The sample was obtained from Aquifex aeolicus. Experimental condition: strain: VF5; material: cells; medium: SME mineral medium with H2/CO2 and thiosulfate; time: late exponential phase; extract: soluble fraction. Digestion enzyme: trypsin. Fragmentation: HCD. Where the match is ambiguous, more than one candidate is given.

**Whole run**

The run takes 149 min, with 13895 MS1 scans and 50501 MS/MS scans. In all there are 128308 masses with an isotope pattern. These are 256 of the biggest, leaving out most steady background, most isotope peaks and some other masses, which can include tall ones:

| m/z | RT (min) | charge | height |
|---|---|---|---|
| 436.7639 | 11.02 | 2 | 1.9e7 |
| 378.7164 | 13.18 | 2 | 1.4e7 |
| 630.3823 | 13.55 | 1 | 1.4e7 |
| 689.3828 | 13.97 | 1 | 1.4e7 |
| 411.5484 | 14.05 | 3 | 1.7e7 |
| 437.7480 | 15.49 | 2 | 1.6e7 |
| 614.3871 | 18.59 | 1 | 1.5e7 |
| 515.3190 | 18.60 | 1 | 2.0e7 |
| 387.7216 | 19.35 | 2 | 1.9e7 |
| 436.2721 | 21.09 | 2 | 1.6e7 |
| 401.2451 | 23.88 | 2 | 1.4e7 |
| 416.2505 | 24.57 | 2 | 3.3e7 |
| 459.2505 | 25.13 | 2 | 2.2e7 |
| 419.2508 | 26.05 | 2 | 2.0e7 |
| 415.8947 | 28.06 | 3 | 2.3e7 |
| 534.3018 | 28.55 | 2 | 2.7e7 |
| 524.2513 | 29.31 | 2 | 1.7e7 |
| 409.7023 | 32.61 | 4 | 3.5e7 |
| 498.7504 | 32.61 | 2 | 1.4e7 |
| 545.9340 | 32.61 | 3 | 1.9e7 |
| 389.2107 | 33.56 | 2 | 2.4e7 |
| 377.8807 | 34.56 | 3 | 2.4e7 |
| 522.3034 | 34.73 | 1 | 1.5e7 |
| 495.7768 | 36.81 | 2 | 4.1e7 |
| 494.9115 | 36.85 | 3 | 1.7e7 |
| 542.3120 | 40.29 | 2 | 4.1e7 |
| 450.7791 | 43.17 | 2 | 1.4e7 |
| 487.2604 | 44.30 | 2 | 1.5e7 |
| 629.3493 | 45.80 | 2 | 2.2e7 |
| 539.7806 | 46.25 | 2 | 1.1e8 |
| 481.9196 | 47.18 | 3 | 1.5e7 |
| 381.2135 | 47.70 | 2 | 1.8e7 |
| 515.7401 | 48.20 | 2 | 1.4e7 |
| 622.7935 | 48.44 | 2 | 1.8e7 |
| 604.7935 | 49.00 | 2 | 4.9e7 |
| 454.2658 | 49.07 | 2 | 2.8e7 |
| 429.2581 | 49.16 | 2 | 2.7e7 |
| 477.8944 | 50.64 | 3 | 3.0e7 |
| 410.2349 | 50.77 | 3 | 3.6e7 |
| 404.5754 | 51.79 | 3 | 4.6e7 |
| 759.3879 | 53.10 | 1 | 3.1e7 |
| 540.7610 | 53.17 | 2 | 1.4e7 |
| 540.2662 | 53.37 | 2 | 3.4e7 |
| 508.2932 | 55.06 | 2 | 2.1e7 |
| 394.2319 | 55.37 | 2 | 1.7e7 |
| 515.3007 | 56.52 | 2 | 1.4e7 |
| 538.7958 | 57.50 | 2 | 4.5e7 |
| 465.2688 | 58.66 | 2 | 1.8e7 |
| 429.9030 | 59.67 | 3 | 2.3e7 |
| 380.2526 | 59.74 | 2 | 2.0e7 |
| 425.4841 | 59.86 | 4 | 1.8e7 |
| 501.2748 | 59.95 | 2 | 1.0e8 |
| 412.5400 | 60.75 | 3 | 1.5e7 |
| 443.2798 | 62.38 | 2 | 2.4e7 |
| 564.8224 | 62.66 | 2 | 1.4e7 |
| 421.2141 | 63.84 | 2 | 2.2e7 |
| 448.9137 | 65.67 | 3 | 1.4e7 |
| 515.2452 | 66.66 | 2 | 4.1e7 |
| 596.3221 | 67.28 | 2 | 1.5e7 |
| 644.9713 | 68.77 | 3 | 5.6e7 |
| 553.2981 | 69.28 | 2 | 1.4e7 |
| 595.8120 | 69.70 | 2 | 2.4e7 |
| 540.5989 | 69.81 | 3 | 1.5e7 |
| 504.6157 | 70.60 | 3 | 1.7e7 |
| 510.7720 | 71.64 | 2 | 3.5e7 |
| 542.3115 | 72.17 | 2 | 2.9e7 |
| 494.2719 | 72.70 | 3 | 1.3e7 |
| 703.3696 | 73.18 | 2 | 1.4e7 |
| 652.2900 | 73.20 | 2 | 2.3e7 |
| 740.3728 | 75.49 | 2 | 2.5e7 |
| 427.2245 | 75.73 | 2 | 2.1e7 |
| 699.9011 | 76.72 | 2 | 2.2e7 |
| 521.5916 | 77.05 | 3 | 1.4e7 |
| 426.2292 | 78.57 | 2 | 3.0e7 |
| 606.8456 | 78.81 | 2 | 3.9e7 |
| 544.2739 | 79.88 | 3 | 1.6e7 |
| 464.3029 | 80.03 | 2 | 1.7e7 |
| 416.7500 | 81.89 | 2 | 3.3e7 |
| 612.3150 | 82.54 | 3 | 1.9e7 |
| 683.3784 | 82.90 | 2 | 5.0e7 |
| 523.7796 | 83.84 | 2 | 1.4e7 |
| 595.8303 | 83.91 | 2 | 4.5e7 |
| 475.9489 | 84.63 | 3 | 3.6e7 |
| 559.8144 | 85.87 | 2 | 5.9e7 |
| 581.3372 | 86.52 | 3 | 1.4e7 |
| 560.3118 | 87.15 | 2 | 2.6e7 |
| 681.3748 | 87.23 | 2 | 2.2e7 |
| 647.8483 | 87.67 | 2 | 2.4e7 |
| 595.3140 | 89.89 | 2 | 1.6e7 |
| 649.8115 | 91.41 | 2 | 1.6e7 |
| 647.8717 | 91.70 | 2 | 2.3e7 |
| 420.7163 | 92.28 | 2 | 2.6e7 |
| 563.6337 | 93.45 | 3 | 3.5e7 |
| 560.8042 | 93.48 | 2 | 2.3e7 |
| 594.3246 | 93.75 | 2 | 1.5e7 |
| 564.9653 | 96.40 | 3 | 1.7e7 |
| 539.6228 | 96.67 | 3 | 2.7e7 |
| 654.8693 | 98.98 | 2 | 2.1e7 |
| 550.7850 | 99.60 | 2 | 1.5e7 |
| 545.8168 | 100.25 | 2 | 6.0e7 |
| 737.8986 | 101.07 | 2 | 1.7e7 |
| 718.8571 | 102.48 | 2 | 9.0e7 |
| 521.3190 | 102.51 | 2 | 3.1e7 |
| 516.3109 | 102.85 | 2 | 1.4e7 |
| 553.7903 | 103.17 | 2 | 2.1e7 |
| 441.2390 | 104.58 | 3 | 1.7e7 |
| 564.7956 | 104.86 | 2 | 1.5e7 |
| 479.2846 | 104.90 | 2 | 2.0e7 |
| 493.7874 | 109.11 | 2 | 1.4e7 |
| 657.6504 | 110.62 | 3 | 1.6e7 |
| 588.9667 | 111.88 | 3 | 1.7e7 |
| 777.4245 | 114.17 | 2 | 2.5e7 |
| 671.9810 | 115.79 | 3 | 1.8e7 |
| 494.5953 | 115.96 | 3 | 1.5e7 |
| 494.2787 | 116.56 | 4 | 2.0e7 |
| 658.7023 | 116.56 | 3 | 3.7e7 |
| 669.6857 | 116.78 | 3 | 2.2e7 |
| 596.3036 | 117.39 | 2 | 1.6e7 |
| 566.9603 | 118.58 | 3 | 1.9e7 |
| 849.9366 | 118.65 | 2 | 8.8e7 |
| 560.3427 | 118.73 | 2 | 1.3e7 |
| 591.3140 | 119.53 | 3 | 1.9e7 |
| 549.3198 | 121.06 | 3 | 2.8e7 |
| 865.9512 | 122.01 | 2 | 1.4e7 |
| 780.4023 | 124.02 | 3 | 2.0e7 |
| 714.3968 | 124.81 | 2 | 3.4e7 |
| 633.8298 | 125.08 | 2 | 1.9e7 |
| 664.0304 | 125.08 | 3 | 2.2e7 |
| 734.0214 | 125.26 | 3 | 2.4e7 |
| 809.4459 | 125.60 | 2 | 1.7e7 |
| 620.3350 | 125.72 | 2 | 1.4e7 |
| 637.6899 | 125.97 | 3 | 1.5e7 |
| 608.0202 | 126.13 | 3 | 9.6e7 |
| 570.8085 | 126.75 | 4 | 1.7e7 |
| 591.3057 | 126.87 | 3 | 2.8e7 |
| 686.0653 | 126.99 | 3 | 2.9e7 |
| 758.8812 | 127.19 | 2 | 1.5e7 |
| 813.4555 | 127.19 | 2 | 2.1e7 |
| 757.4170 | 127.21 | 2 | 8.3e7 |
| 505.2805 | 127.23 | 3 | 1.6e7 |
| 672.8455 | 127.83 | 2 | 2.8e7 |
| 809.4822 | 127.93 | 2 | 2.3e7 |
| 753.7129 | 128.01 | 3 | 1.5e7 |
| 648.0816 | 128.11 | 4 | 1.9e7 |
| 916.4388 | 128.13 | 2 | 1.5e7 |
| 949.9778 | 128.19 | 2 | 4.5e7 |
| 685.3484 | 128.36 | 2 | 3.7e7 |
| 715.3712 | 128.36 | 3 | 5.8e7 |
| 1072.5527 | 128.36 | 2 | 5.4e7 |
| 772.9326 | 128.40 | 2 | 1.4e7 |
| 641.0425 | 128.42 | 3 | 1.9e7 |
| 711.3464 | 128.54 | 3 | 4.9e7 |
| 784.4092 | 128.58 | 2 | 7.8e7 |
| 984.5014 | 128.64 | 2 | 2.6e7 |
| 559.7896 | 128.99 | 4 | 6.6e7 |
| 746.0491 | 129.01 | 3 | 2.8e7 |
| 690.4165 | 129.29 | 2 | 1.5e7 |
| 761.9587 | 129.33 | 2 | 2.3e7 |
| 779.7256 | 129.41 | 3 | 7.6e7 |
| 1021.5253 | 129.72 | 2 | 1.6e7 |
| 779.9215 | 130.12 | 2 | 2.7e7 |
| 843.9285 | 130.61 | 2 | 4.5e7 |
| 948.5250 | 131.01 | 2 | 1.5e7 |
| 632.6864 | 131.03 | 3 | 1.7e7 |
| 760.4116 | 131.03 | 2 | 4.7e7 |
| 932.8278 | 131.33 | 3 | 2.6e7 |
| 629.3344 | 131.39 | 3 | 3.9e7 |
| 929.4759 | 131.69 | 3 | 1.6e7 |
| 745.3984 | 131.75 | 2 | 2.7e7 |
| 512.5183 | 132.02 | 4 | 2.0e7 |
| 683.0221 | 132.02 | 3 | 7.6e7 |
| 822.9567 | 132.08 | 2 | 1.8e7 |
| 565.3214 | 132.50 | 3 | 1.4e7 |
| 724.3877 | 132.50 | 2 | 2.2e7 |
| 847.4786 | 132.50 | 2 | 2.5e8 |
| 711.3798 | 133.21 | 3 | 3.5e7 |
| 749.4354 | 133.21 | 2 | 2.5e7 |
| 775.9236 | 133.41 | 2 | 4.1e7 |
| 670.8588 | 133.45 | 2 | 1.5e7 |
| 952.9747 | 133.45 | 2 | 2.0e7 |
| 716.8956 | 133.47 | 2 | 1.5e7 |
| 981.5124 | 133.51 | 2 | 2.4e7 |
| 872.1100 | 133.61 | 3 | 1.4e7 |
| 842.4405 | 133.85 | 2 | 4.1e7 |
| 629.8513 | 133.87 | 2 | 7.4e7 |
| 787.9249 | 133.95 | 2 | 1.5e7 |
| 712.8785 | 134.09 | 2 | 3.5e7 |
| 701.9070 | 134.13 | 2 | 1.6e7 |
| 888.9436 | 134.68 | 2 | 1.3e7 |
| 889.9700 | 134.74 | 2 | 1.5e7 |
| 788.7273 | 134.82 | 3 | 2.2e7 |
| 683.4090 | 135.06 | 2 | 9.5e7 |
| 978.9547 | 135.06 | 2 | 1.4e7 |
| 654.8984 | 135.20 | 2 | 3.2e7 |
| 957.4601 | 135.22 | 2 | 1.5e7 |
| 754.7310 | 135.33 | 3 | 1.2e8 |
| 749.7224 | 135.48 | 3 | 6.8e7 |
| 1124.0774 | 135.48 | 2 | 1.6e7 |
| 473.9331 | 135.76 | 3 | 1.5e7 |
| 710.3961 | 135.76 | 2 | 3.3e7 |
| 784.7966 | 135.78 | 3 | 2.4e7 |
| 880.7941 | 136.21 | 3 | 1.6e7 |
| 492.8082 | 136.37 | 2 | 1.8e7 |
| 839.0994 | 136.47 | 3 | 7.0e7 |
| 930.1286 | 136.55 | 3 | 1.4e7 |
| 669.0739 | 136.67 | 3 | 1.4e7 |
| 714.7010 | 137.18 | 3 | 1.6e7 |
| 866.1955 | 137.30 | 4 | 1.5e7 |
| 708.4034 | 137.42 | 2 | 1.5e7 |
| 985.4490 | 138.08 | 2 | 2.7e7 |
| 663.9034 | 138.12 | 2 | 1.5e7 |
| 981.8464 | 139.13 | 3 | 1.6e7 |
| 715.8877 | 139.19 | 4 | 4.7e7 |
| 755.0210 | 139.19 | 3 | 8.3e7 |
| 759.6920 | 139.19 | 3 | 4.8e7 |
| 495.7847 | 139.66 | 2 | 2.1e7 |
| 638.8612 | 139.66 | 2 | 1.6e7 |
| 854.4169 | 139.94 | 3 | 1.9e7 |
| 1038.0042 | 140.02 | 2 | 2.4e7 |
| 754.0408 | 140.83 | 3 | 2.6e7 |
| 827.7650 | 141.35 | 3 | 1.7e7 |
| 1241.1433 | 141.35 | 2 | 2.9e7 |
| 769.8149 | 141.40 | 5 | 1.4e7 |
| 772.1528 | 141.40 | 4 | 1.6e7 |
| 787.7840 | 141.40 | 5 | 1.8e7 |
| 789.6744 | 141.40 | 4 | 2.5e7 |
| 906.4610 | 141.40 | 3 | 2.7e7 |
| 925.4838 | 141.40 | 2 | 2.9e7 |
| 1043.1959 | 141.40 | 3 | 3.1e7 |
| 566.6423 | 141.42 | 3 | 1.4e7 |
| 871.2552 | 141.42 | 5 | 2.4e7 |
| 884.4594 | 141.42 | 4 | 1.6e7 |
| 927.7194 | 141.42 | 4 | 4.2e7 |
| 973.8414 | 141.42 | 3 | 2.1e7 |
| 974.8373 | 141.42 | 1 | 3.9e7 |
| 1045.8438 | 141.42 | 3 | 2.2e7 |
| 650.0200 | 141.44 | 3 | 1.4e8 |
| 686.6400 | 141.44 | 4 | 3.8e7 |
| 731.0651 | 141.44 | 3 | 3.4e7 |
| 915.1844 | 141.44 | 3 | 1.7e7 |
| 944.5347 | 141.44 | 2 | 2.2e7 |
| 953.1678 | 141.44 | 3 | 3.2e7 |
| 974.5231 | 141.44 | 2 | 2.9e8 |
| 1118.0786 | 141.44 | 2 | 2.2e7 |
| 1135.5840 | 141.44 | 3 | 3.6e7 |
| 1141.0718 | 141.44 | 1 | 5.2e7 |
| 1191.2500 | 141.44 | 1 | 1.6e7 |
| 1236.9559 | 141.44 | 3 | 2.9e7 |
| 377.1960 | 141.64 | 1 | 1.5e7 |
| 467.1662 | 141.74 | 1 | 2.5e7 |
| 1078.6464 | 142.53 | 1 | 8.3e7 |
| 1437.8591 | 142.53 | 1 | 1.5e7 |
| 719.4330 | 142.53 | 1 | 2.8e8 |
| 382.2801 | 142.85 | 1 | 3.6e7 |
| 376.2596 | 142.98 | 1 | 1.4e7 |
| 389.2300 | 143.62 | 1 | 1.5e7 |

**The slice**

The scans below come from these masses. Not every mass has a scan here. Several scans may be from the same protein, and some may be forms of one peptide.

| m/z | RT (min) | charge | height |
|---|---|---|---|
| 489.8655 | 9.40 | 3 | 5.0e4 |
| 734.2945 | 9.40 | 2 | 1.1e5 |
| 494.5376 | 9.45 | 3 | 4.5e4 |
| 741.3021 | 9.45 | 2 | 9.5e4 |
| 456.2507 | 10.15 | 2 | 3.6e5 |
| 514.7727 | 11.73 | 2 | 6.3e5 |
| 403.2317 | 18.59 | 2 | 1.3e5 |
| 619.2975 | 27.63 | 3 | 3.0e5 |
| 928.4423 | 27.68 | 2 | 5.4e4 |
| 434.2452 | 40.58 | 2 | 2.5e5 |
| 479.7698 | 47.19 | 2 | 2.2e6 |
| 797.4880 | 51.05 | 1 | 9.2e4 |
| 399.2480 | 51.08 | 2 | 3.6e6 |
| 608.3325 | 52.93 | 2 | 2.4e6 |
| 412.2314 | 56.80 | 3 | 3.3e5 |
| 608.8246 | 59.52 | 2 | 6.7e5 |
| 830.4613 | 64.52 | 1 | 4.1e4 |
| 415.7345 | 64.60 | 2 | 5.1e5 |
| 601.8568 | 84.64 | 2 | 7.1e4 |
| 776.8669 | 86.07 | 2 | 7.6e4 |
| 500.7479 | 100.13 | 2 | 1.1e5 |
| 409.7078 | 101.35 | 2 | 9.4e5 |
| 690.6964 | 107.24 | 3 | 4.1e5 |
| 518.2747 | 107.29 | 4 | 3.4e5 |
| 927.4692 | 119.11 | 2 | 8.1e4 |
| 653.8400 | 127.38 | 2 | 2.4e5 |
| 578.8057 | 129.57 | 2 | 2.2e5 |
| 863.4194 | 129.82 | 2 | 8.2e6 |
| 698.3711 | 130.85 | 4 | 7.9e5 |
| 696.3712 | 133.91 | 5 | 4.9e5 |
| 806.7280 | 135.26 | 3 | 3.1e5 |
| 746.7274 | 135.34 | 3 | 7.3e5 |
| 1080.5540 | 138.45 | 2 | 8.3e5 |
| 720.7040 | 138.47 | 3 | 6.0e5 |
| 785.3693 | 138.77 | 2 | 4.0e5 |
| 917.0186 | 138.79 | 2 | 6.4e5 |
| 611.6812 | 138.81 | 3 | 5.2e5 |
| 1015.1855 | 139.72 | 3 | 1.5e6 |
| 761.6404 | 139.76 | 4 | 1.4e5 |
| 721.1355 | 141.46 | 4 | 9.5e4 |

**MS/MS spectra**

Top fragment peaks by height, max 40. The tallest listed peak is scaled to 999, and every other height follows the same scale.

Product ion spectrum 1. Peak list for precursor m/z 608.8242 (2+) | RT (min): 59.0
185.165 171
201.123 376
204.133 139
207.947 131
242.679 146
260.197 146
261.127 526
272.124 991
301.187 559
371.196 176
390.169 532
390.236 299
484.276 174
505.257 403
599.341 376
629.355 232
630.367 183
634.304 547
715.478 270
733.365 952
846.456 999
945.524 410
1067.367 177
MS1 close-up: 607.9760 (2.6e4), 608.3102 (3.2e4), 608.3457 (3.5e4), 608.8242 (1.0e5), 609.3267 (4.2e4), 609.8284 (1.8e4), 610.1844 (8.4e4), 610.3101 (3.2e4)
Leading candidate: AAEVLVEN(deam)GSVK
How sure: 98%
Ions assigned: b3+ = 272.12; b4+ = 371.20; y4+ = 390.24; b5+ = 484.28; y5+ = 505.26; y6+ = 634.30; y7+ = 733.37; y8+ = 846.46; y9+ = 945.52

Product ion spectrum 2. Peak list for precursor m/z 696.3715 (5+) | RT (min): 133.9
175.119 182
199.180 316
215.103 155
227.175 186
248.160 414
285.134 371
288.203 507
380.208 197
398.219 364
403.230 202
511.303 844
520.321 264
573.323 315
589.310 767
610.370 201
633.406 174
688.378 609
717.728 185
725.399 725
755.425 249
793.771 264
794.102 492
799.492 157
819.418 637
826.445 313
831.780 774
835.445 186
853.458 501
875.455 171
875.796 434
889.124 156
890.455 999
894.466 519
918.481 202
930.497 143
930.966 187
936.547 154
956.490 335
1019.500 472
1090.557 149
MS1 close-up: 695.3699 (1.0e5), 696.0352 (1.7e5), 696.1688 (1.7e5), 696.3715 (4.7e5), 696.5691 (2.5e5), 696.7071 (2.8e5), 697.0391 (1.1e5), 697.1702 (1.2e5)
Leading candidate: HFIIVDAGMNDLIRPSIYNAYHHIIPVETK picked at isotope +1
How sure: 95%
Ions assigned: II-CO internal = 199.18; VD internal = 215.10; II internal = 227.18; y2+ = 248.16; b2+ = 285.13; b3-H2O+ = 380.21; b3+ = 398.22; b4+ = 511.30; y5+ = 573.32; b5+ = 610.37; y18+++ = 717.73; b6+ = 725.40; y19+++ = 755.43; y20+++ = 793.77; y20+++ iso1 = 794.10; y7+ = 799.49; y21+++ = 831.78; b8-H2O+ = 835.45; b8+ = 853.46; y22+++ = 875.46; y22+++ iso1 = 875.80; b16++ = 890.46; y23+++ = 894.47; y8+ = 936.55; y25+++ = 956.49

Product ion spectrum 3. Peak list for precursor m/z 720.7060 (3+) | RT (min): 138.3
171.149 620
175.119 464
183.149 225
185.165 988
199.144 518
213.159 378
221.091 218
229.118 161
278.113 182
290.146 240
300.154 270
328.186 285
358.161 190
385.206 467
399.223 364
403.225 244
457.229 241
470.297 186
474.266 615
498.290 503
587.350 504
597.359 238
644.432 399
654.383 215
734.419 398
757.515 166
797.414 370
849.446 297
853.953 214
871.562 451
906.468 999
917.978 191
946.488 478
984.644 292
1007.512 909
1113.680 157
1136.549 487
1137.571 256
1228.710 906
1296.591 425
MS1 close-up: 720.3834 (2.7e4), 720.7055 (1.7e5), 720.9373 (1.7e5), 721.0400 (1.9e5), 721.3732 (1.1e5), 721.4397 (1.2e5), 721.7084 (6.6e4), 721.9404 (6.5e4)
Leading candidate: VVADIVGPIC(cam)ETGDFLALDR
How sure: 99%
Ions assigned: a2+ = 171.15; y1+ = 175.12; IV-CO internal = 185.17; b2+ = 199.14; IV internal = 213.16; DI internal = 229.12; y2+ = 290.15; ADI internal = 300.15; DIV internal = 328.19; b4+ = 385.21; VADI internal = 399.22; y3+ = 403.23; a5+ = 470.30; y4+ = 474.27; b5+ = 498.29; y5+ = 587.35; b6+ = 597.36; b7+ = 654.38; y6+ = 734.42; y7+ = 849.45; y8+ = 906.47; y9+ = 1007.51; y10+ = 1136.55; y11+ = 1296.59

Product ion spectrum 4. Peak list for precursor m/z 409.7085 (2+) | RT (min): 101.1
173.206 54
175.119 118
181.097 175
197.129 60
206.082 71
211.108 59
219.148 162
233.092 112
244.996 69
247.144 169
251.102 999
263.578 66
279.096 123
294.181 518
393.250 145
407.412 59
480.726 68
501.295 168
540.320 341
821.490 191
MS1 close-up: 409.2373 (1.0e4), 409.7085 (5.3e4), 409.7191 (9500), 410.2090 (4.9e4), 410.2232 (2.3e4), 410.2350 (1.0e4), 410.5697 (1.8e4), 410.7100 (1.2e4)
Leading candidate: not identified

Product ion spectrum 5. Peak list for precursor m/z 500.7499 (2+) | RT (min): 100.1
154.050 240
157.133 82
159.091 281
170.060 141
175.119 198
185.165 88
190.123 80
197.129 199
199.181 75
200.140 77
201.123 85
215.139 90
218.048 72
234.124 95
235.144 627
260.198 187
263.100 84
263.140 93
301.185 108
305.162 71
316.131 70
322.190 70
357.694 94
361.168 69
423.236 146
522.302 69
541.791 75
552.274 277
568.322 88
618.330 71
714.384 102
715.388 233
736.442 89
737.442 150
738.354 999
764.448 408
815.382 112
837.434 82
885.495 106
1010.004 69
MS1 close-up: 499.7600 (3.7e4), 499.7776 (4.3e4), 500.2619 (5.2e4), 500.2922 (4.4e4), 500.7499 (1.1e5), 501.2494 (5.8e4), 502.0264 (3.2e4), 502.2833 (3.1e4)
Leading candidate: YVWETFR
How sure: 99%
Ions assigned: imm(W) = 159.09; y1+ = 175.12; a2+ = 235.14; b2+ = 263.14; y2-NH3+ = 305.16; WE internal = 316.13; y2+ = 322.19; y5-NH3++ = 361.17; y3+ = 423.24; y4+ = 552.27; y5+ = 738.35; y6+ = 837.43

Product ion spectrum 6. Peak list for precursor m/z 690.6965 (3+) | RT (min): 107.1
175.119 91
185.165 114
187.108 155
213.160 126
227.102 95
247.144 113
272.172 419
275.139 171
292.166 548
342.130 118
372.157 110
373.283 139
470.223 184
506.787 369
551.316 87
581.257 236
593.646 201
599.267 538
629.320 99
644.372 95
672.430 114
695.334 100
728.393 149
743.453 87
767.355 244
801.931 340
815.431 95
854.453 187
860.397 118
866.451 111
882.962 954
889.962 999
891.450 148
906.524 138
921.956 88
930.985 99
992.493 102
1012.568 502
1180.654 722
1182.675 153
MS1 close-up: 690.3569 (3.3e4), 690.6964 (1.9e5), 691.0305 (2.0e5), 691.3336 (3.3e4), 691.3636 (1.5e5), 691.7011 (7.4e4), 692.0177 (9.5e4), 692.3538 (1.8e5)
Leading candidate: YKPEDKEPAPQDLADLLK
How sure: 90%
Ions assigned: b2-NH3+ = 275.14; b2+ = 292.17; PED internal = 342.13; y3+ = 373.28; KPED internal = 470.22; y9++ = 506.79; y16+++ = 593.65; PEDKE internal = 599.27; y6+ = 672.43; y16++ = 889.96; y9+ = 1012.57; y11+ = 1180.65

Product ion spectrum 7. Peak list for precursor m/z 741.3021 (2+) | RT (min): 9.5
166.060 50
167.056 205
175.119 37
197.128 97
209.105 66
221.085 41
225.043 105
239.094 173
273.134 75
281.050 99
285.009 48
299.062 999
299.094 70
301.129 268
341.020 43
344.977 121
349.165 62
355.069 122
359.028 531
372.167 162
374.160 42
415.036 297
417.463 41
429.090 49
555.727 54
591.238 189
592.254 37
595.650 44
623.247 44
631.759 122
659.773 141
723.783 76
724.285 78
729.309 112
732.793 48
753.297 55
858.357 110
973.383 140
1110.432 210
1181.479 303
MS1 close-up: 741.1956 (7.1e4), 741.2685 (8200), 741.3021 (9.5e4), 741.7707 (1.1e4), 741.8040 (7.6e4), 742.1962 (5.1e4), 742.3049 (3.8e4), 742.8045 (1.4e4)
Leading candidate: YHAHDEHNEC(pam)R
How sure: 90%
Ions assigned: y1+ = 175.12; a2+ = 273.13; b2+ = 301.13; y2+ = 349.17; b3+ = 372.17; y8++ = 555.73; y9++ = 591.24; y4+ = 592.25; y10++ = 659.77; y5+ = 729.31; precursor-NH3++ = 732.79; b6+ = 753.30; y6+ = 858.36; y7+ = 973.38; y8+ = 1110.43; y9+ = 1181.48

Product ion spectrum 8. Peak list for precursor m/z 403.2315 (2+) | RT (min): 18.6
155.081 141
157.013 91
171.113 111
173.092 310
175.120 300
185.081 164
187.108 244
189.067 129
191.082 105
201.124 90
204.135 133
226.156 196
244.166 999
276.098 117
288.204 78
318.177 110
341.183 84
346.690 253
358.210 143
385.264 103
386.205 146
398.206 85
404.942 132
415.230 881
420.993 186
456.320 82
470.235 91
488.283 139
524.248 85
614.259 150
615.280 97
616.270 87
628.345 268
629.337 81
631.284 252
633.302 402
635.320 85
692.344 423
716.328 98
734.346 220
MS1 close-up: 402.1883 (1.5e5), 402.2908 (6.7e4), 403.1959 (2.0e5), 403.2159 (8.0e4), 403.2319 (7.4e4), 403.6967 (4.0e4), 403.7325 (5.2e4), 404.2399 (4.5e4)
Leading candidate: unidentified

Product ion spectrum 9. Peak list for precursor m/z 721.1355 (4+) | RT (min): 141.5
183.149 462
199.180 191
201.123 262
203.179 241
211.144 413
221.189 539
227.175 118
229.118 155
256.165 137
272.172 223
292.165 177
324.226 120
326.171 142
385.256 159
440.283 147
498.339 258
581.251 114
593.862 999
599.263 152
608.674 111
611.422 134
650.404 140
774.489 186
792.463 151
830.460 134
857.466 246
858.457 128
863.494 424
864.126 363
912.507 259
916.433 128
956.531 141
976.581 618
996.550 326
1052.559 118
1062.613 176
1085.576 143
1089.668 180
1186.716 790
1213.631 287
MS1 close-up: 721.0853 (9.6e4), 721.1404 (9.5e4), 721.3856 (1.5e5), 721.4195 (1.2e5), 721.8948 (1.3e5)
Leading candidate: YKPEDKEPAPQDLADLLKDLLENVK
How sure: 50%
Ions assigned: b2+ = 292.17; y16+++ = 608.67; y7+ = 830.46; y23+++ = 864.13; y16++ = 912.51; y18++ = 996.55; y19-NH3++ = 1052.56

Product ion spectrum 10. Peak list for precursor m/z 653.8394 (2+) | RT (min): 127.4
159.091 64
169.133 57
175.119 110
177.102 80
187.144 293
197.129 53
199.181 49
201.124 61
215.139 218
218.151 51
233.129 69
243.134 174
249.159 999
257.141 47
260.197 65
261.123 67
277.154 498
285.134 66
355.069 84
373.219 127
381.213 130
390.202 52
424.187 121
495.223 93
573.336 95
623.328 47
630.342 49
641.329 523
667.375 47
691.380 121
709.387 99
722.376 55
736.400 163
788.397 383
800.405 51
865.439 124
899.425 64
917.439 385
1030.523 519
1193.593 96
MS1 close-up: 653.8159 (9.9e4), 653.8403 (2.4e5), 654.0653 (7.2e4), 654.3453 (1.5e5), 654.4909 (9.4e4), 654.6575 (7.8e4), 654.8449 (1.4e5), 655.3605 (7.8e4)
Leading candidate: LYIEFPYYAK
How sure: 99%
Ions assigned: y2-NH3+ = 201.12; IE-CO internal = 215.14; y2+ = 218.15; PY-CO internal = 233.13; IE internal = 243.13; a2+ = 249.16; PY internal = 261.12; b2+ = 277.15; y3+ = 381.21; IEF internal = 390.20; PYY internal = 424.19; PYYA internal = 495.22; y5+ = 641.33; y6+ = 788.40; y7-H2O+ = 899.43; y7+ = 917.44; y8+ = 1030.52; y9+ = 1193.59

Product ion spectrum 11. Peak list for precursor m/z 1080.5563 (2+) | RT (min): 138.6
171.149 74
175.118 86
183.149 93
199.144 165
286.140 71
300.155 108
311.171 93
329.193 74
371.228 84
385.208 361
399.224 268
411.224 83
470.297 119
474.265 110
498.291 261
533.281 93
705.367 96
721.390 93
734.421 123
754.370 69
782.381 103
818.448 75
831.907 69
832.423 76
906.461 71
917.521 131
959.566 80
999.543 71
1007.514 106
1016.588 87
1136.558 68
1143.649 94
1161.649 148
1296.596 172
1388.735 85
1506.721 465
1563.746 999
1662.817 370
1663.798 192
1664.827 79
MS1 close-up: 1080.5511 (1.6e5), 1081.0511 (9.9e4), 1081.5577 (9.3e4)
Same neutral mass as scan 3, at another charge and at about the same time. The peaks in common include scan 3's b5+, y1+, y4+, y6+, y8+, y9+, y10+ and y11+.
Leading candidate: VVADIVGPIC(cam)ETGDFLALDR
How sure: 99%
Ions assigned: a2+ = 171.15; y1+ = 175.12; b2+ = 199.14; VAD internal = 286.14; ADI internal = 300.16; b4+ = 385.21; VADI internal = 399.22; a5+ = 470.30; y4+ = 474.27; b5+ = 498.29; y6+ = 734.42; y14++ = 782.38; y15++ = 831.91; y7-NH3+ = 832.42; y8+ = 906.46; y9+ = 1007.51; y10+ = 1136.56; y11+ = 1296.60; y13+ = 1506.72; y14+ = 1563.75; y15+ = 1662.82

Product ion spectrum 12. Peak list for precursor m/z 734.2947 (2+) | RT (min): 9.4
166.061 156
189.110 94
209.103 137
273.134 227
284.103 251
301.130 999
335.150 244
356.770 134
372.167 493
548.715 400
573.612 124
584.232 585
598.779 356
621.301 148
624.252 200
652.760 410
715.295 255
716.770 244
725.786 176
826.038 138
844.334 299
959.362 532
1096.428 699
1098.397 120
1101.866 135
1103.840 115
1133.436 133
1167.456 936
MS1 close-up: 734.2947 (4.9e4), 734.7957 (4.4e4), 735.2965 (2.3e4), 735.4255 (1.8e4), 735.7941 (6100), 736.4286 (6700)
Against scan 7, this peptide measures about 14.01 Da lighter. The peaks in common include that scan's b2+ and b3+. Moved by the same mass: scan 7's y2+ to 335.15, y5+ to 715.30, y6+ to 844.33, y7+ to 959.36, y8+ to 1096.43.
Leading candidate: YHAHDEHNEC(cam)R
How sure: 99%
Ions assigned: HA internal = 209.10; a2+ = 273.13; b2+ = 301.13; y2+ = 335.15; b3+ = 372.17; y8++ = 548.72; y9++ = 584.23; b5+ = 624.25; y10++ = 652.76; y5+ = 715.30; precursor-NH3++ = 725.79; y6+ = 844.33; y7+ = 959.36; y8+ = 1096.43; b9+ = 1133.44; y9+ = 1167.46

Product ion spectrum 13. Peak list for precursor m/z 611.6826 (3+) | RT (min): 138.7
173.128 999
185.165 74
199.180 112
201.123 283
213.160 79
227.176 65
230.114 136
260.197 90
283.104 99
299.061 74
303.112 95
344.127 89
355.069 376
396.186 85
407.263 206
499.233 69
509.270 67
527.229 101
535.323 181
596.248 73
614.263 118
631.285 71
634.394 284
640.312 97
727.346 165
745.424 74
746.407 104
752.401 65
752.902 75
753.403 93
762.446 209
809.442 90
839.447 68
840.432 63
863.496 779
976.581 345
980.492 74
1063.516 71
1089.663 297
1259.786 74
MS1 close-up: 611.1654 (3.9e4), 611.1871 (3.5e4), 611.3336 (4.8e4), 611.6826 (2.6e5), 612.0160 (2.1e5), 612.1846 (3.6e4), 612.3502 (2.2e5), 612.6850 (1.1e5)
Leading candidate: SIMGNAGILITQVQFLK
How sure: 99%
Ions assigned: a2+ = 173.13; IL-CO internal = 199.18; b2+ = 201.12; IL internal = 227.18; TQ internal = 230.11; y2+ = 260.20; MGN internal = 303.11; y3+ = 407.26; y4+ = 535.32; b7-NH3+ = 614.26; b7+ = 631.29; y5+ = 634.39; b8-NH3+ = 727.35; y6-NH3+ = 745.42; y6+ = 762.45; b9-H2O+ = 839.45; b9-NH3+ = 840.43; y7+ = 863.50; y8+ = 976.58; y9+ = 1089.66

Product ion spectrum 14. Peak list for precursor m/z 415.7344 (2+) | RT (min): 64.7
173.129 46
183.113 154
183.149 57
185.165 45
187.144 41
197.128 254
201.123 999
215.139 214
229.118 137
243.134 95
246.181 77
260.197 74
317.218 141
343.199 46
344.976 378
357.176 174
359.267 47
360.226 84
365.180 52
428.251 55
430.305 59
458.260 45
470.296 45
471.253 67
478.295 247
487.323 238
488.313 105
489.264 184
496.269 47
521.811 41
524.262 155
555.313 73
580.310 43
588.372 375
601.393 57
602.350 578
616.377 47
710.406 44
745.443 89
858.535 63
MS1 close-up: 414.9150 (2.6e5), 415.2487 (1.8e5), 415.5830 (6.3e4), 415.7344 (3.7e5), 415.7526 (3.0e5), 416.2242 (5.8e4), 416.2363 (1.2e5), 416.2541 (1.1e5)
Leading candidate: DLLENVK
How sure: 90%
Ions assigned: a2+ = 201.12; b2+ = 229.12; y2+ = 246.18; y3-NH3+ = 343.20; LEN internal = 357.18; y3+ = 360.23; b4+ = 471.25; y4+ = 489.26; y5+ = 602.35

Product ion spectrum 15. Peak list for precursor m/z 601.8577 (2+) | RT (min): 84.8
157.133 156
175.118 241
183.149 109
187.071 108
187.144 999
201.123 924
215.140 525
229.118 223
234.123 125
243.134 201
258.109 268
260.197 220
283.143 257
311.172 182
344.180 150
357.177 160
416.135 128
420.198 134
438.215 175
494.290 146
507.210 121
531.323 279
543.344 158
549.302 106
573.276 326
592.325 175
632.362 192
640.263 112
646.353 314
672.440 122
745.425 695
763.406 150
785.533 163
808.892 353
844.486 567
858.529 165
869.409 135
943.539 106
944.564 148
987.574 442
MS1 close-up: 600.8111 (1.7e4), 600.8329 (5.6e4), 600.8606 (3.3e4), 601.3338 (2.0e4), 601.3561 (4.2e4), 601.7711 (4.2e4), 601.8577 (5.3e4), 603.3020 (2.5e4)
Leading candidate: unassigned
Some peaks fit a peptide that may have been co-isolated: EGAVVVDVGISR [z=2] - y1+ = 175.12; b2+ = 187.07; b3+ = 258.11; b4+ = 357.18; y5+ = 531.32; y6+ = 646.35; y7+ = 745.43; y8+ = 844.49

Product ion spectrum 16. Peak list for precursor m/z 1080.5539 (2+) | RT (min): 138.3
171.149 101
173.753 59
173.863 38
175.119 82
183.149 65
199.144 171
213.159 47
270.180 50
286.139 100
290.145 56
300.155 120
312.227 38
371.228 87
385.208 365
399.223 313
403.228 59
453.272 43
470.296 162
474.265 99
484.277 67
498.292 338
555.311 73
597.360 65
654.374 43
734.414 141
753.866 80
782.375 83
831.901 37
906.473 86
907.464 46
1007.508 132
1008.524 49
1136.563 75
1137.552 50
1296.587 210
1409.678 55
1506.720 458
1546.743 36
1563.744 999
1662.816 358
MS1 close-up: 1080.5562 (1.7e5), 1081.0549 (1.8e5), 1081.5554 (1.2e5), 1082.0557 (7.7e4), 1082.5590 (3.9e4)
Same neutral mass as scan 3, at another charge and at about the same time. Shared peaks include scan 3's y2+, y3+, y4+, y6+, y8+, y9+, y10+ and y11+.
Leading candidate: VVADIVGPIC(cam)ETGDFLALDR
How sure: 99%
Ions assigned: a2+ = 171.15; y1+ = 175.12; b2+ = 199.14; IV internal = 213.16; b3+ = 270.18; VAD internal = 286.14; y2+ = 290.15; ADI internal = 300.16; b4+ = 385.21; VADI internal = 399.22; y3+ = 403.23; a5+ = 470.30; y4+ = 474.27; b5+ = 498.29; b6+ = 597.36; b7+ = 654.37; y6+ = 734.41; y13++ = 753.87; y14++ = 782.38; y15++ = 831.90; y8+ = 906.47; y9+ = 1007.51; y10+ = 1136.56; y11+ = 1296.59; y12+ = 1409.68; y13+ = 1506.72; y14+ = 1563.74; y15+ = 1662.82

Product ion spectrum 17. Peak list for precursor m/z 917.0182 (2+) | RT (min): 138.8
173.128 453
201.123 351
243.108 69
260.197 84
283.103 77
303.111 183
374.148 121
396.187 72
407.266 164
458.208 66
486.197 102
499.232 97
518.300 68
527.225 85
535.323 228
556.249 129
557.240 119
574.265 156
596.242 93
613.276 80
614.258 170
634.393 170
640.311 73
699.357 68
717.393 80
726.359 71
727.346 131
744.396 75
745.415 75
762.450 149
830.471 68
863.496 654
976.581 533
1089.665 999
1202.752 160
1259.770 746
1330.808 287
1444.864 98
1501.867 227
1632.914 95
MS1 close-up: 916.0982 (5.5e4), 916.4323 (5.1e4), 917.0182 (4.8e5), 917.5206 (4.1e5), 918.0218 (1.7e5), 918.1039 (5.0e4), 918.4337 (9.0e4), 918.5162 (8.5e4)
Same neutral mass as scan 13, at another charge and at about the same time. Recurring here: that scan's y2+, y3+, y4+, y5+, y6+, y7+, y8+ and y9+.
Leading candidate: SIMGNAGILITQVQFLK
How sure: 99%
Ions assigned: a2+ = 173.13; b2+ = 201.12; GNA internal = 243.11; y2+ = 260.20; MGN internal = 303.11; MGNA internal = 374.15; y3+ = 407.27; b5-NH3+ = 486.20; y4-NH3+ = 518.30; y4+ = 535.32; b6-H2O+ = 556.25; b6-NH3+ = 557.24; b6+ = 574.27; b7-H2O+ = 613.28; b7-NH3+ = 614.26; y5+ = 634.39; b8-H2O+ = 726.36; b8-NH3+ = 727.35; y6+ = 762.45; y7+ = 863.50; y8+ = 976.58; y9+ = 1089.67; y10+ = 1202.75; y11+ = 1259.77; y12+ = 1330.81; y14+ = 1501.87; y15+ = 1632.91

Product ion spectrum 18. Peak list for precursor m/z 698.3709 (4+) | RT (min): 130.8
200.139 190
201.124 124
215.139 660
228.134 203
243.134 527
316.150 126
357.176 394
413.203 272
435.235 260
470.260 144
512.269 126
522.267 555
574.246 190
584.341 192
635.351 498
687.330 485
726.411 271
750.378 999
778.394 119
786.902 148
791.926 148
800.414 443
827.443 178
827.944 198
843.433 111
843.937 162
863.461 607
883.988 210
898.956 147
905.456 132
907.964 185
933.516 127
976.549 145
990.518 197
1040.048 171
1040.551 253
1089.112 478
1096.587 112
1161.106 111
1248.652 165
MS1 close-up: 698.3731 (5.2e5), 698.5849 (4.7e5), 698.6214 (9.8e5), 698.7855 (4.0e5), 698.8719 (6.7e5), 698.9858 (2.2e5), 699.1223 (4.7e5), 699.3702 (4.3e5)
Leading candidate: LENLEIVGIHC(pam)HIGSQILDISPYR
How sure: 70%
Ions assigned: NL-CO internal = 200.14; IS internal = 201.12; a2+ = 215.14; NL internal = 228.13; b2+ = 243.13; DIS internal = 316.15; b3+ = 357.18; DISP internal = 413.20; y3+ = 435.24; b4+ = 470.26; y4+ = 522.27; y5+ = 635.35; y6+ = 750.38; b14++ = 800.41; b15++ = 843.94; y7+ = 863.46; b16-H2O++ = 898.96; y15++ = 905.46; b16++ = 907.96; y8+ = 976.55; y17++ = 990.52; y18++ = 1040.05; y18++ iso1 = 1040.55; y19++ = 1096.59; y20++ = 1161.11; y11+ = 1248.65

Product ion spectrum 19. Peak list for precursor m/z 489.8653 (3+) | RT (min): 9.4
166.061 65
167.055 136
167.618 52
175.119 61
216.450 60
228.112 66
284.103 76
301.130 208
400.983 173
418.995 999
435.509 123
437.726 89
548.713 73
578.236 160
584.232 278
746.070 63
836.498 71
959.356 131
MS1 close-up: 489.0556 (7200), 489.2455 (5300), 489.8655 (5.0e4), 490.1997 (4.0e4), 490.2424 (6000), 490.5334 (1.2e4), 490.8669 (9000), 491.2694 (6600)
The same neutral mass as scan 12, in a different charge state and at about the same time. Recurring here: that scan's b2+, y7+, y8++ and y9++.
Leading candidate: YHAHDEHNEC(cam)R
How sure: 99%
Ions assigned: y1+ = 175.12; b2+ = 301.13; y10+++ = 435.51; y8++ = 548.71; y4+ = 578.24; y9++ = 584.23; y7+ = 959.36

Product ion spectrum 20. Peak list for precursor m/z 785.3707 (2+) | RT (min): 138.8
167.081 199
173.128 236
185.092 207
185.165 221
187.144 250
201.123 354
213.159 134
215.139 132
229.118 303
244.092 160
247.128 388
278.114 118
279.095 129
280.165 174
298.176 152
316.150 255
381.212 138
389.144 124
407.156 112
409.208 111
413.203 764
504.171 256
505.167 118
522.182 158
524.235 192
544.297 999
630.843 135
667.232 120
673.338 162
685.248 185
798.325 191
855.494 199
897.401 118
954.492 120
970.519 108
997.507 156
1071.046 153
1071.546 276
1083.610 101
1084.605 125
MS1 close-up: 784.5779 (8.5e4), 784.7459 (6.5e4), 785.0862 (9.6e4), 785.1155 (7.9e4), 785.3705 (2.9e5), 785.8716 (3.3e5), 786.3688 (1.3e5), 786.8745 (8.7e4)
Leading candidate: ENYDYIVEPSLDI
How sure: 99%
Ions assigned: y2-H2O+ = 229.12; b2+ = 244.09; y2+ = 247.13; PSL-H2O internal = 280.17; PSL internal = 298.18; SLD internal = 316.15; b3-H2O+ = 389.14; b3+ = 407.16; VEPS internal = 413.20; b4-H2O+ = 504.17; b4+ = 522.18; y5+ = 544.30; b5-H2O+ = 667.23; y6+ = 673.34; b5+ = 685.25; b6+ = 798.33; b7+ = 897.40

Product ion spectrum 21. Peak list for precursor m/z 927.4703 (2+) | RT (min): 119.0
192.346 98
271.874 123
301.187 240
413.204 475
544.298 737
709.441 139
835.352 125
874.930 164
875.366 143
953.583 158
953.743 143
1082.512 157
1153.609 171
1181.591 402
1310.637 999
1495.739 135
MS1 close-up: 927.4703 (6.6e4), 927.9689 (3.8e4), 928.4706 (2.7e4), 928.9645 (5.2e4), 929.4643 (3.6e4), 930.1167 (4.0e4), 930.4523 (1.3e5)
Against scan 20, this peptide measures about 284.20 Da heavier. Recurring here: scan 20's y5+. Shifted by that mass: that scan's b6+ to 1082.51 (b8+ here), b7+ to 1181.59 (b9+ here).
Leading candidate: KRENYDYIVEPSLDI
How sure: 60%
Ions assigned: VEPS internal = 413.20; y5+ = 544.30; b8+ = 1082.51; b9+ = 1181.59; b10+ = 1310.64

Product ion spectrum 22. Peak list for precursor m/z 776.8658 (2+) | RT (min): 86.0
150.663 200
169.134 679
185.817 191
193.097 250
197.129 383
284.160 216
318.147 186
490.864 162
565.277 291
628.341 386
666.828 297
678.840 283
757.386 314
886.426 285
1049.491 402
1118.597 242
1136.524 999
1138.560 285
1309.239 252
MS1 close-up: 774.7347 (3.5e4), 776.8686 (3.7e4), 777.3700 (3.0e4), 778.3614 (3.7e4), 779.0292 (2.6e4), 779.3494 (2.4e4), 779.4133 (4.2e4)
Leading candidate: GYPVSYEEPEINR
How sure: 99%
Ions assigned: PV-CO internal = 169.13; a2+ = 193.10; PV internal = 197.13; PVS internal = 284.16; b3+ = 318.15; y5+ = 628.34; y11++ = 666.83; y6+ = 757.39; y7+ = 886.43; y8+ = 1049.49; y9+ = 1136.52

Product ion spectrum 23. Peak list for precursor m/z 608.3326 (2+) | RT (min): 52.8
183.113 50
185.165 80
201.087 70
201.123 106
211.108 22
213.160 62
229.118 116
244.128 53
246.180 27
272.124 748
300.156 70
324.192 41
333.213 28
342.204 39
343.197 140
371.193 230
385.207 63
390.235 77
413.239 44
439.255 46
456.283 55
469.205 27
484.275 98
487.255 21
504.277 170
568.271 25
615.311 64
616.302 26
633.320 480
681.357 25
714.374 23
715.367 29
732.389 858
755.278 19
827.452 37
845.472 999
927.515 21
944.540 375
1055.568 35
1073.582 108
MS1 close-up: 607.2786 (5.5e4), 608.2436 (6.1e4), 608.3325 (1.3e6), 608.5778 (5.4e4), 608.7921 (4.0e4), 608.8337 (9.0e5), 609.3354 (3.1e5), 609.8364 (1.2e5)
Relative to scan 1, the neutral mass is about 0.98 Da lighter. Recurring here: scan 1's b3+, b4+, b5+ and y4+. Moved by the same mass: scan 1's y5+ to 504.28, y6+ to 633.32, y7+ to 732.39, y8+ to 845.47, y9+ to 944.54.
Leading candidate: AAEVLVENGSVK
How sure: 99%
Ions assigned: VL-CO internal = 185.17; AE internal = 201.09; EV-CO internal = 201.12; EV-H2O internal = 211.11; VL internal = 213.16; EV internal = 229.12; a3+ = 244.13; y2+ = 246.18; b3+ = 272.12; AEV internal = 300.16; EVL-H2O internal = 324.19; y3+ = 333.21; EVL internal = 342.20; a4+ = 343.20; b4+ = 371.19; y4+ = 390.24; AEVL internal = 413.24; a5+ = 456.28; b5+ = 484.28; y5-NH3+ = 487.26; y5+ = 504.28; y6-H2O+ = 615.31; y6+ = 633.32; y7-H2O+ = 714.37; y7-NH3+ = 715.37; y7+ = 732.39; y8+ = 845.47; y9-NH3+ = 927.52; y9+ = 944.54; y10-H2O+ = 1055.57; y10+ = 1073.58

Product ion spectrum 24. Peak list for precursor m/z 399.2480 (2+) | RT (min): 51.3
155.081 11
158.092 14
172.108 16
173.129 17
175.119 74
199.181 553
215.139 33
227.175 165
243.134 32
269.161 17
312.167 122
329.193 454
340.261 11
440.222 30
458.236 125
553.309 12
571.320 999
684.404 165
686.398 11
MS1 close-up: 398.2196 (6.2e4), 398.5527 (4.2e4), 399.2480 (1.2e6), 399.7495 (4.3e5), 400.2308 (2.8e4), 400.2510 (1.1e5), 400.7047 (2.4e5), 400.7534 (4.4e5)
Leading candidate: IILEPGR
How sure: 90%
Other contenders: LILEPGR - 10%
These differ only by I and L, which have the same mass.
Ions assigned, assuming the first: PG internal = 155.08; y1-NH3+ = 158.09; y1+ = 175.12; a2+ = 199.18; LE-CO internal = 215.14; b2+ = 227.18; LE internal = 243.13; y3-NH3+ = 312.17; y3+ = 329.19; b3+ = 340.26; y4-H2O+ = 440.22; y4+ = 458.24; y5-H2O+ = 553.31; y5+ = 571.32; y6+ = 684.40

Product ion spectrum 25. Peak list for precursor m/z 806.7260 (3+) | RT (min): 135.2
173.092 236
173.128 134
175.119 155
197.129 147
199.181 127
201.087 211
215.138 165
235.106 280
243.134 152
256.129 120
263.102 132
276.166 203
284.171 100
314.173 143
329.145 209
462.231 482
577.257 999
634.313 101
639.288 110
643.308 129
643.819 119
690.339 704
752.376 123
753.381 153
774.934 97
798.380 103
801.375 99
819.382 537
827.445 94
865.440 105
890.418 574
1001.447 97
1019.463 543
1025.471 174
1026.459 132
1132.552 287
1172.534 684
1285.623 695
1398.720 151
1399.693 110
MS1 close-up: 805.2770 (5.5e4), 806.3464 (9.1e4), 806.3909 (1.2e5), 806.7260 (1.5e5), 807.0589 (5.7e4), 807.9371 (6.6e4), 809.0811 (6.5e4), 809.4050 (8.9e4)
Leading candidate: DFASLPHGEAFLIEAELDGETR picked at isotope +1
How sure: 99%
Ions assigned: EA-CO internal = 173.09; y1+ = 175.12; EA internal = 201.09; IE-CO internal = 215.14; a2+ = 235.11; IE internal = 243.13; b2+ = 263.10; y2+ = 276.17; IEA internal = 314.17; y4+ = 462.23; y5+ = 577.26; b12-H2O++ = 634.31; PHGEAF internal = 639.29; b12++ = 643.31; y6+ = 690.34; y7-H2O+ = 801.38; y7+ = 819.38; y8+ = 890.42; y9-H2O+ = 1001.45; y9+ = 1019.46; b10+ = 1025.47; y10+ = 1132.55; b11+ = 1172.53; b12+ = 1285.62; b13+ = 1398.72

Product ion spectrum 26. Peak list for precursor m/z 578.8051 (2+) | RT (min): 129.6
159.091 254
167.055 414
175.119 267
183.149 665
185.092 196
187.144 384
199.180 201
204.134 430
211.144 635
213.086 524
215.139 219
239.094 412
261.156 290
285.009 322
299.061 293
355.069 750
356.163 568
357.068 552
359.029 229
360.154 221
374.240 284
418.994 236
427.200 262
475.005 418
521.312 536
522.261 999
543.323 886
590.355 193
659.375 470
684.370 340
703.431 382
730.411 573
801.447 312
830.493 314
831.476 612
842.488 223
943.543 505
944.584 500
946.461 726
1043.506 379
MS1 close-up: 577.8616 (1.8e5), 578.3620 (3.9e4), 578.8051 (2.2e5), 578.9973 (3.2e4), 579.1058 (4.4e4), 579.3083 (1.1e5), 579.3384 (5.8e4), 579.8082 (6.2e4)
Leading candidate: LPDFYFGIGK
How sure: 99%
Ions assigned: a2+ = 183.15; y2+ = 204.13; b2+ = 211.14; y5++ = 261.16; PDF internal = 360.15; y4+ = 374.24; y5+ = 521.31; y9++ = 522.26; y6+ = 684.37; y8+ = 946.46; y9+ = 1043.51

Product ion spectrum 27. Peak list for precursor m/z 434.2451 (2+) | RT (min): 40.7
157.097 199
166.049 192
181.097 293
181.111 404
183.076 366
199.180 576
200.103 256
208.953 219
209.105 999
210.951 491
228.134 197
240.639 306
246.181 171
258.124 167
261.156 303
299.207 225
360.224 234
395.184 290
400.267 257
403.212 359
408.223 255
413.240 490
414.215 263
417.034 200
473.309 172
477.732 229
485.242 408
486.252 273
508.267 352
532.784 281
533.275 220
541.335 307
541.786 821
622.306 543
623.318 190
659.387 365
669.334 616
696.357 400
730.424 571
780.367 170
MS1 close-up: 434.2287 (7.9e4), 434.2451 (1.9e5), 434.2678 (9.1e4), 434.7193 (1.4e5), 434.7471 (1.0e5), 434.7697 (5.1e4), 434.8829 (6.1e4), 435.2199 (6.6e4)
Leading candidate: HAWINVK
How sure: 99%
Ions assigned: a2+ = 181.11; b2+ = 209.11; y2+ = 246.18; y3+ = 360.22; b3+ = 395.18; WIN internal = 414.22; y4+ = 473.31; b4+ = 508.27; b5+ = 622.31; y5+ = 659.39; y6+ = 730.42

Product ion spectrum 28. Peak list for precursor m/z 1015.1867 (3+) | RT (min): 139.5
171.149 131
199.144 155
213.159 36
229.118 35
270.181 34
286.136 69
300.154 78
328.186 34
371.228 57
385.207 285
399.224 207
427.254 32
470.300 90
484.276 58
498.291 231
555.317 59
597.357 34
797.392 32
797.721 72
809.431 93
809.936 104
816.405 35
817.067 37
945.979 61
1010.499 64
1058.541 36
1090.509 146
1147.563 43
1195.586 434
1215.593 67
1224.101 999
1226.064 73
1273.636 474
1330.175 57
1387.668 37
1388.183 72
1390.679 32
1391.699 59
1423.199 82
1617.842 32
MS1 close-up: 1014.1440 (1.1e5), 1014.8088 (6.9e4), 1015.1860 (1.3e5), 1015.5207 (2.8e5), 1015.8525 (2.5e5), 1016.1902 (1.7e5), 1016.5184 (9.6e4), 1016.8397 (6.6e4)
Against scan 11, the neutral mass is about 883.44 Da heavier. The peaks in common include that scan's b2+, b4+ and b5+. Moved by the same mass, divided by the ion's charge: that scan's y1+ to 1058.54 (y8+ here), y6+ to 1617.84 (y13+ here), y14++ to 1224.10 (y21++ here), y15++ to 1273.64 (y22++ here).
Leading candidate: VVADIVGPIC(cam)ETGDFLALDREIEEVQR
How sure: 90%
Ions assigned: a2+ = 171.15; b2+ = 199.14; IV internal = 213.16; DI internal = 229.12; b3+ = 270.18; ADI internal = 300.15; DIV internal = 328.19; b4+ = 385.21; VADI internal = 399.22; b5+ = 498.29; b6+ = 597.36; y13++ = 809.43; y13++ iso1 = 809.94; y16++ = 945.98; y17++ = 1010.50; y8+ = 1058.54; y18++ = 1090.51; y20++ = 1195.59; y21-NH3++ = 1215.59; y21++ = 1224.10; y22++ = 1273.64; y23++ = 1330.18; y24++ = 1387.67; y25++ = 1423.20; y13+ = 1617.84

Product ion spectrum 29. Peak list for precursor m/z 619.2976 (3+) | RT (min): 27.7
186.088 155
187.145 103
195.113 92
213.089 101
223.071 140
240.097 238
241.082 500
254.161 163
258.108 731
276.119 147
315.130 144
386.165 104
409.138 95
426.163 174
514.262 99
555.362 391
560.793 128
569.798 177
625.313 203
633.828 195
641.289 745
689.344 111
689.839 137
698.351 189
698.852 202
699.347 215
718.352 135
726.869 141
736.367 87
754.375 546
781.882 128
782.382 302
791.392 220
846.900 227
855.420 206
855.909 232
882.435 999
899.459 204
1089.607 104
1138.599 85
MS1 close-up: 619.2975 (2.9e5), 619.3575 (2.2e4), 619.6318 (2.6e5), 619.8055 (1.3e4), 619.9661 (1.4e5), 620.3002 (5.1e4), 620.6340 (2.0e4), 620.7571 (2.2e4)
Leading candidate: RPEEEIQKQQEGQEQ
How sure: 99%
Ions assigned: GQ internal = 186.09; b2+ = 254.16; y2-H2O+ = 258.11; y2+ = 276.12; QEG internal = 315.13; y3-H2O+ = 386.17; KQQE internal = 514.26; b9-H2O++ = 560.79; b9++ = 569.80; b10-NH3++ = 625.31; b10++ = 633.83; b5+ = 641.29; b11-H2O++ = 689.34; b11-NH3++ = 689.84; b11++ = 698.35; b11++ iso1 = 698.85; b12-NH3++ = 718.35; b12++ = 726.87; b6-H2O+ = 736.37; b6+ = 754.38; b13-H2O++ = 781.88; b13-NH3++ = 782.38; b14-NH3++ = 846.90; b14++ = 855.42; b7+ = 882.44; b9+ = 1138.60

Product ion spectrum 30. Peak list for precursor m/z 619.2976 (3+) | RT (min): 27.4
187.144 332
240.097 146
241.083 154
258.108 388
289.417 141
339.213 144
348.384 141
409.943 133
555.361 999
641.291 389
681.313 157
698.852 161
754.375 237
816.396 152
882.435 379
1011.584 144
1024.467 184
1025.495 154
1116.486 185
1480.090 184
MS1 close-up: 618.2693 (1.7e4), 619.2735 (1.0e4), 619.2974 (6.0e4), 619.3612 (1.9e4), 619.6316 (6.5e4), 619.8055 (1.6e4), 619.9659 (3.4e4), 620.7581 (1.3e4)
The same precursor as scan 29 and at about the same time. Recurring here: that scan's b5+, b6+ and b7+.
Leading candidate: RPEEEIQKQQEGQEQ
How sure: 60%
Ions assigned: y2-H2O+ = 258.11; b5+ = 641.29; b6+ = 754.38; b7+ = 882.44

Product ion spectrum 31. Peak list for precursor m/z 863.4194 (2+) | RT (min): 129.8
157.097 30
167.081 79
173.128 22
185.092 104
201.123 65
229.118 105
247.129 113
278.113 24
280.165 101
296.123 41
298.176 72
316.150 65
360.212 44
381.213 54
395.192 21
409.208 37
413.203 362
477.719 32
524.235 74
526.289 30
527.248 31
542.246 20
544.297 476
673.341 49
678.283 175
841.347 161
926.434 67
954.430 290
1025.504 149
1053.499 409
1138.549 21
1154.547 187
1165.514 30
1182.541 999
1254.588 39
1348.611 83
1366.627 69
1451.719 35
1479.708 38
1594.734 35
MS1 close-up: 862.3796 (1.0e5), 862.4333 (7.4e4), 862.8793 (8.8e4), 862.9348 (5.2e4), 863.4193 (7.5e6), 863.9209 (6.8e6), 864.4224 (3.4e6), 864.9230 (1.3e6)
Compared with scan 20, the neutral mass is about 156.10 Da heavier. Shared peaks include scan 20's y2+, y5+ and y6+. Shifted by that mass: scan 20's b4+ to 678.28 (b5+ here), b5+ to 841.35 (b6+ here), b6+ to 954.43 (b7+ here), b7+ to 1053.50 (b8+ here).
Leading candidate: RENYDYIVEPSLDI
How sure: 99%
Ions assigned: PS-CO internal = 157.10; PS-H2O internal = 167.08; SL-CO internal = 173.13; PS internal = 185.09; SL internal = 201.12; y2-H2O+ = 229.12; y2+ = 247.13; NY internal = 278.11; PSL-H2O internal = 280.17; PSL internal = 298.18; SLD internal = 316.15; y3+ = 360.21; VEPS internal = 413.20; b7++ = 477.72; y5-H2O+ = 526.29; b8++ = 527.25; y5+ = 544.30; y6+ = 673.34; b5+ = 678.28; b6+ = 841.35; a7+ = 926.43; b7+ = 954.43; a8+ = 1025.50; b8+ = 1053.50; a9+ = 1154.55; b9-NH3+ = 1165.51; b9+ = 1182.54; b11-H2O+ = 1348.61; b11+ = 1366.63; a12+ = 1451.72; b12+ = 1479.71; b13+ = 1594.73

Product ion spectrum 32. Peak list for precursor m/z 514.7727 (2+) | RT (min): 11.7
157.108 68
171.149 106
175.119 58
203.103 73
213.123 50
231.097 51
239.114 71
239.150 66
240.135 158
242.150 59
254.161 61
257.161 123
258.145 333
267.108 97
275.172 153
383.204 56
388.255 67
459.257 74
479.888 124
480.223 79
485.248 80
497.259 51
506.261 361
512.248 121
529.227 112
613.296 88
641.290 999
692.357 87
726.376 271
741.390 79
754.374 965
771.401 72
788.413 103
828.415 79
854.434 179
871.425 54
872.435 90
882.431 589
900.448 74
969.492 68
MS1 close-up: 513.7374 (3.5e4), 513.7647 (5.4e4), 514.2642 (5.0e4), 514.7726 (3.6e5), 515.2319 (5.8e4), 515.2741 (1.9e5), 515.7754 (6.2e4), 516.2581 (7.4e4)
Compared with scan 29, the neutral mass is about 827.34 Da lighter. The peaks in common include that scan's b2+, b5+, b6+ and b7+.
Leading candidate: RPEEEIQK
How sure: 99%
Ions assigned: IQ internal = 242.15; b2+ = 254.16; y2-H2O+ = 257.16; y2-NH3+ = 258.15; y2+ = 275.17; b3+ = 383.20; y3+ = 388.26; precursor-NH3++ = 506.26; b4+ = 512.25; a5+ = 613.30; b5+ = 641.29; a6+ = 726.38; b6+ = 754.37; y7-H2O+ = 854.43; y7+ = 872.44; b7+ = 882.43

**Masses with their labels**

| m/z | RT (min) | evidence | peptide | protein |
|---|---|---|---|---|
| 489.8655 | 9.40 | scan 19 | YHAHDEHNEC(cam)R | rpsQ |
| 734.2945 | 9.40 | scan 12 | YHAHDEHNEC(cam)R | rpsQ |
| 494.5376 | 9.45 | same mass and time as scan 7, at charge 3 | YHAHDEHNEC(pam)R | rpsQ |
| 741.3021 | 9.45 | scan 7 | YHAHDEHNEC(pam)R | rpsQ |
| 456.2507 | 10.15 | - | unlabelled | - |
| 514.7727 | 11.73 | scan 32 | RPEEEIQK | rpsQ |
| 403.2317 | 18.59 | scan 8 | unlabelled | - |
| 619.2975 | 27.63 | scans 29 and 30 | RPEEEIQKQQEGQEQ | rpsQ |
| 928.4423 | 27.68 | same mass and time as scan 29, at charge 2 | RPEEEIQKQQEGQEQ | rpsQ |
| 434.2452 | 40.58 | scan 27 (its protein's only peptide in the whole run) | HAWINVK | rplY (rests on one peptide) |
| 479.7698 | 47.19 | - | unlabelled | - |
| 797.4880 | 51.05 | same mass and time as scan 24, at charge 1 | IILEPGR | lysA |
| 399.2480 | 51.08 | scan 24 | IILEPGR | lysA |
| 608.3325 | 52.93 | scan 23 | AAEVLVENGSVK | lysA |
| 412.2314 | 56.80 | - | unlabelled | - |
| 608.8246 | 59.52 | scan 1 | AAEVLVEN(deam)GSVK | lysA |
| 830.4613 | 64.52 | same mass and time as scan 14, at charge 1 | DLLENVK | lysA |
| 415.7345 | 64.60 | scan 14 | DLLENVK | lysA |
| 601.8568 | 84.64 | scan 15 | unlabelled | - |
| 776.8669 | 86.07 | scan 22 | GYPVSYEEPEINR | rhdA1 |
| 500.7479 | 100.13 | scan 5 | YVWETFR | rhdA1 |
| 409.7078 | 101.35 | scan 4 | unlabelled | - |
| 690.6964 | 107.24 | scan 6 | YKPEDKEPAPQDLADLLK | lysA |
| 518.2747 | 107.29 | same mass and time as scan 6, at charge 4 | YKPEDKEPAPQDLADLLK | lysA |
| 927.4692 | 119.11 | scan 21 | KRENYDYIVEPSLDI (uncertain) | lysA, if the peptide is right |
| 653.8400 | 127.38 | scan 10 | LYIEFPYYAK | rhdA1 |
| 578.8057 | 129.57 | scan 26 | LPDFYFGIGK | rhdA1 |
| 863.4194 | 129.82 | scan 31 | RENYDYIVEPSLDI | lysA |
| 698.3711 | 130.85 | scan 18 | LENLEIVGIHC(pam)HIGSQILDISPYR (uncertain) | lysA, if the peptide is right |
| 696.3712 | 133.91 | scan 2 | HFIIVDAGMNDLIRPSIYNAYHHIIPVETK picked at isotope +1 | lysA |
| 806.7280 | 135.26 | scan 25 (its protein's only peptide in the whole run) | DFASLPHGEAFLIEAELDGETR picked at isotope +1 | rplY (rests on one peptide) |
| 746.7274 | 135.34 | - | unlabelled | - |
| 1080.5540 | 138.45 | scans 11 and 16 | VVADIVGPIC(cam)ETGDFLALDR | lysA |
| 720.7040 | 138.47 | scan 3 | VVADIVGPIC(cam)ETGDFLALDR | lysA |
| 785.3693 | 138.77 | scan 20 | ENYDYIVEPSLDI | lysA |
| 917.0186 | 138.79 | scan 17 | SIMGNAGILITQVQFLK | lysA |
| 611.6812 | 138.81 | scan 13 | SIMGNAGILITQVQFLK | lysA |
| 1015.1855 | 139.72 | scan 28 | VVADIVGPIC(cam)ETGDFLALDREIEEVQR | lysA |
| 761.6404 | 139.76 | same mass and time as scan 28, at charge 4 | VVADIVGPIC(cam)ETGDFLALDREIEEVQR | lysA |
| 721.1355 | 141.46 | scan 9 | YKPEDKEPAPQDLADLLKDLLENVK (only a guess) | lysA, if the peptide is right |

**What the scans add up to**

- Scans 1, 2, 3, 6, 11, 13, 14, 16, 17, 20, 23, 24, 28 and 31: 10 peptides of Diaminopimelate decarboxylase (lysA, O67262). These scans cover residues 249-273, 276-299, 305-334, 339-365, 391-402 and 407-420 of its 420 residues. Scans 9, 18 and 21 may belong here too.
- Scans 5, 10, 22 and 26: 4 peptides of Thiosulfate sulfurtransferase (rhdA1, O67170). These scans cover residues 137-149, 181-190, 221-230 and 289-295 of its 304 residues.
- Scans 7, 12, 19, 29 and 32: 3 peptides of Small ribosomal subunit protein uS17 (rpsQ, O66439). These scans cover residues 53-63 and 93-107 of its 107 residues. Scan 30 may belong here too.
- Scans 25 and 27: 2 peptides of Large ribosomal subunit protein bL25 (rplY, B5TB45). These scans cover residues 41-69 of its 202 residues.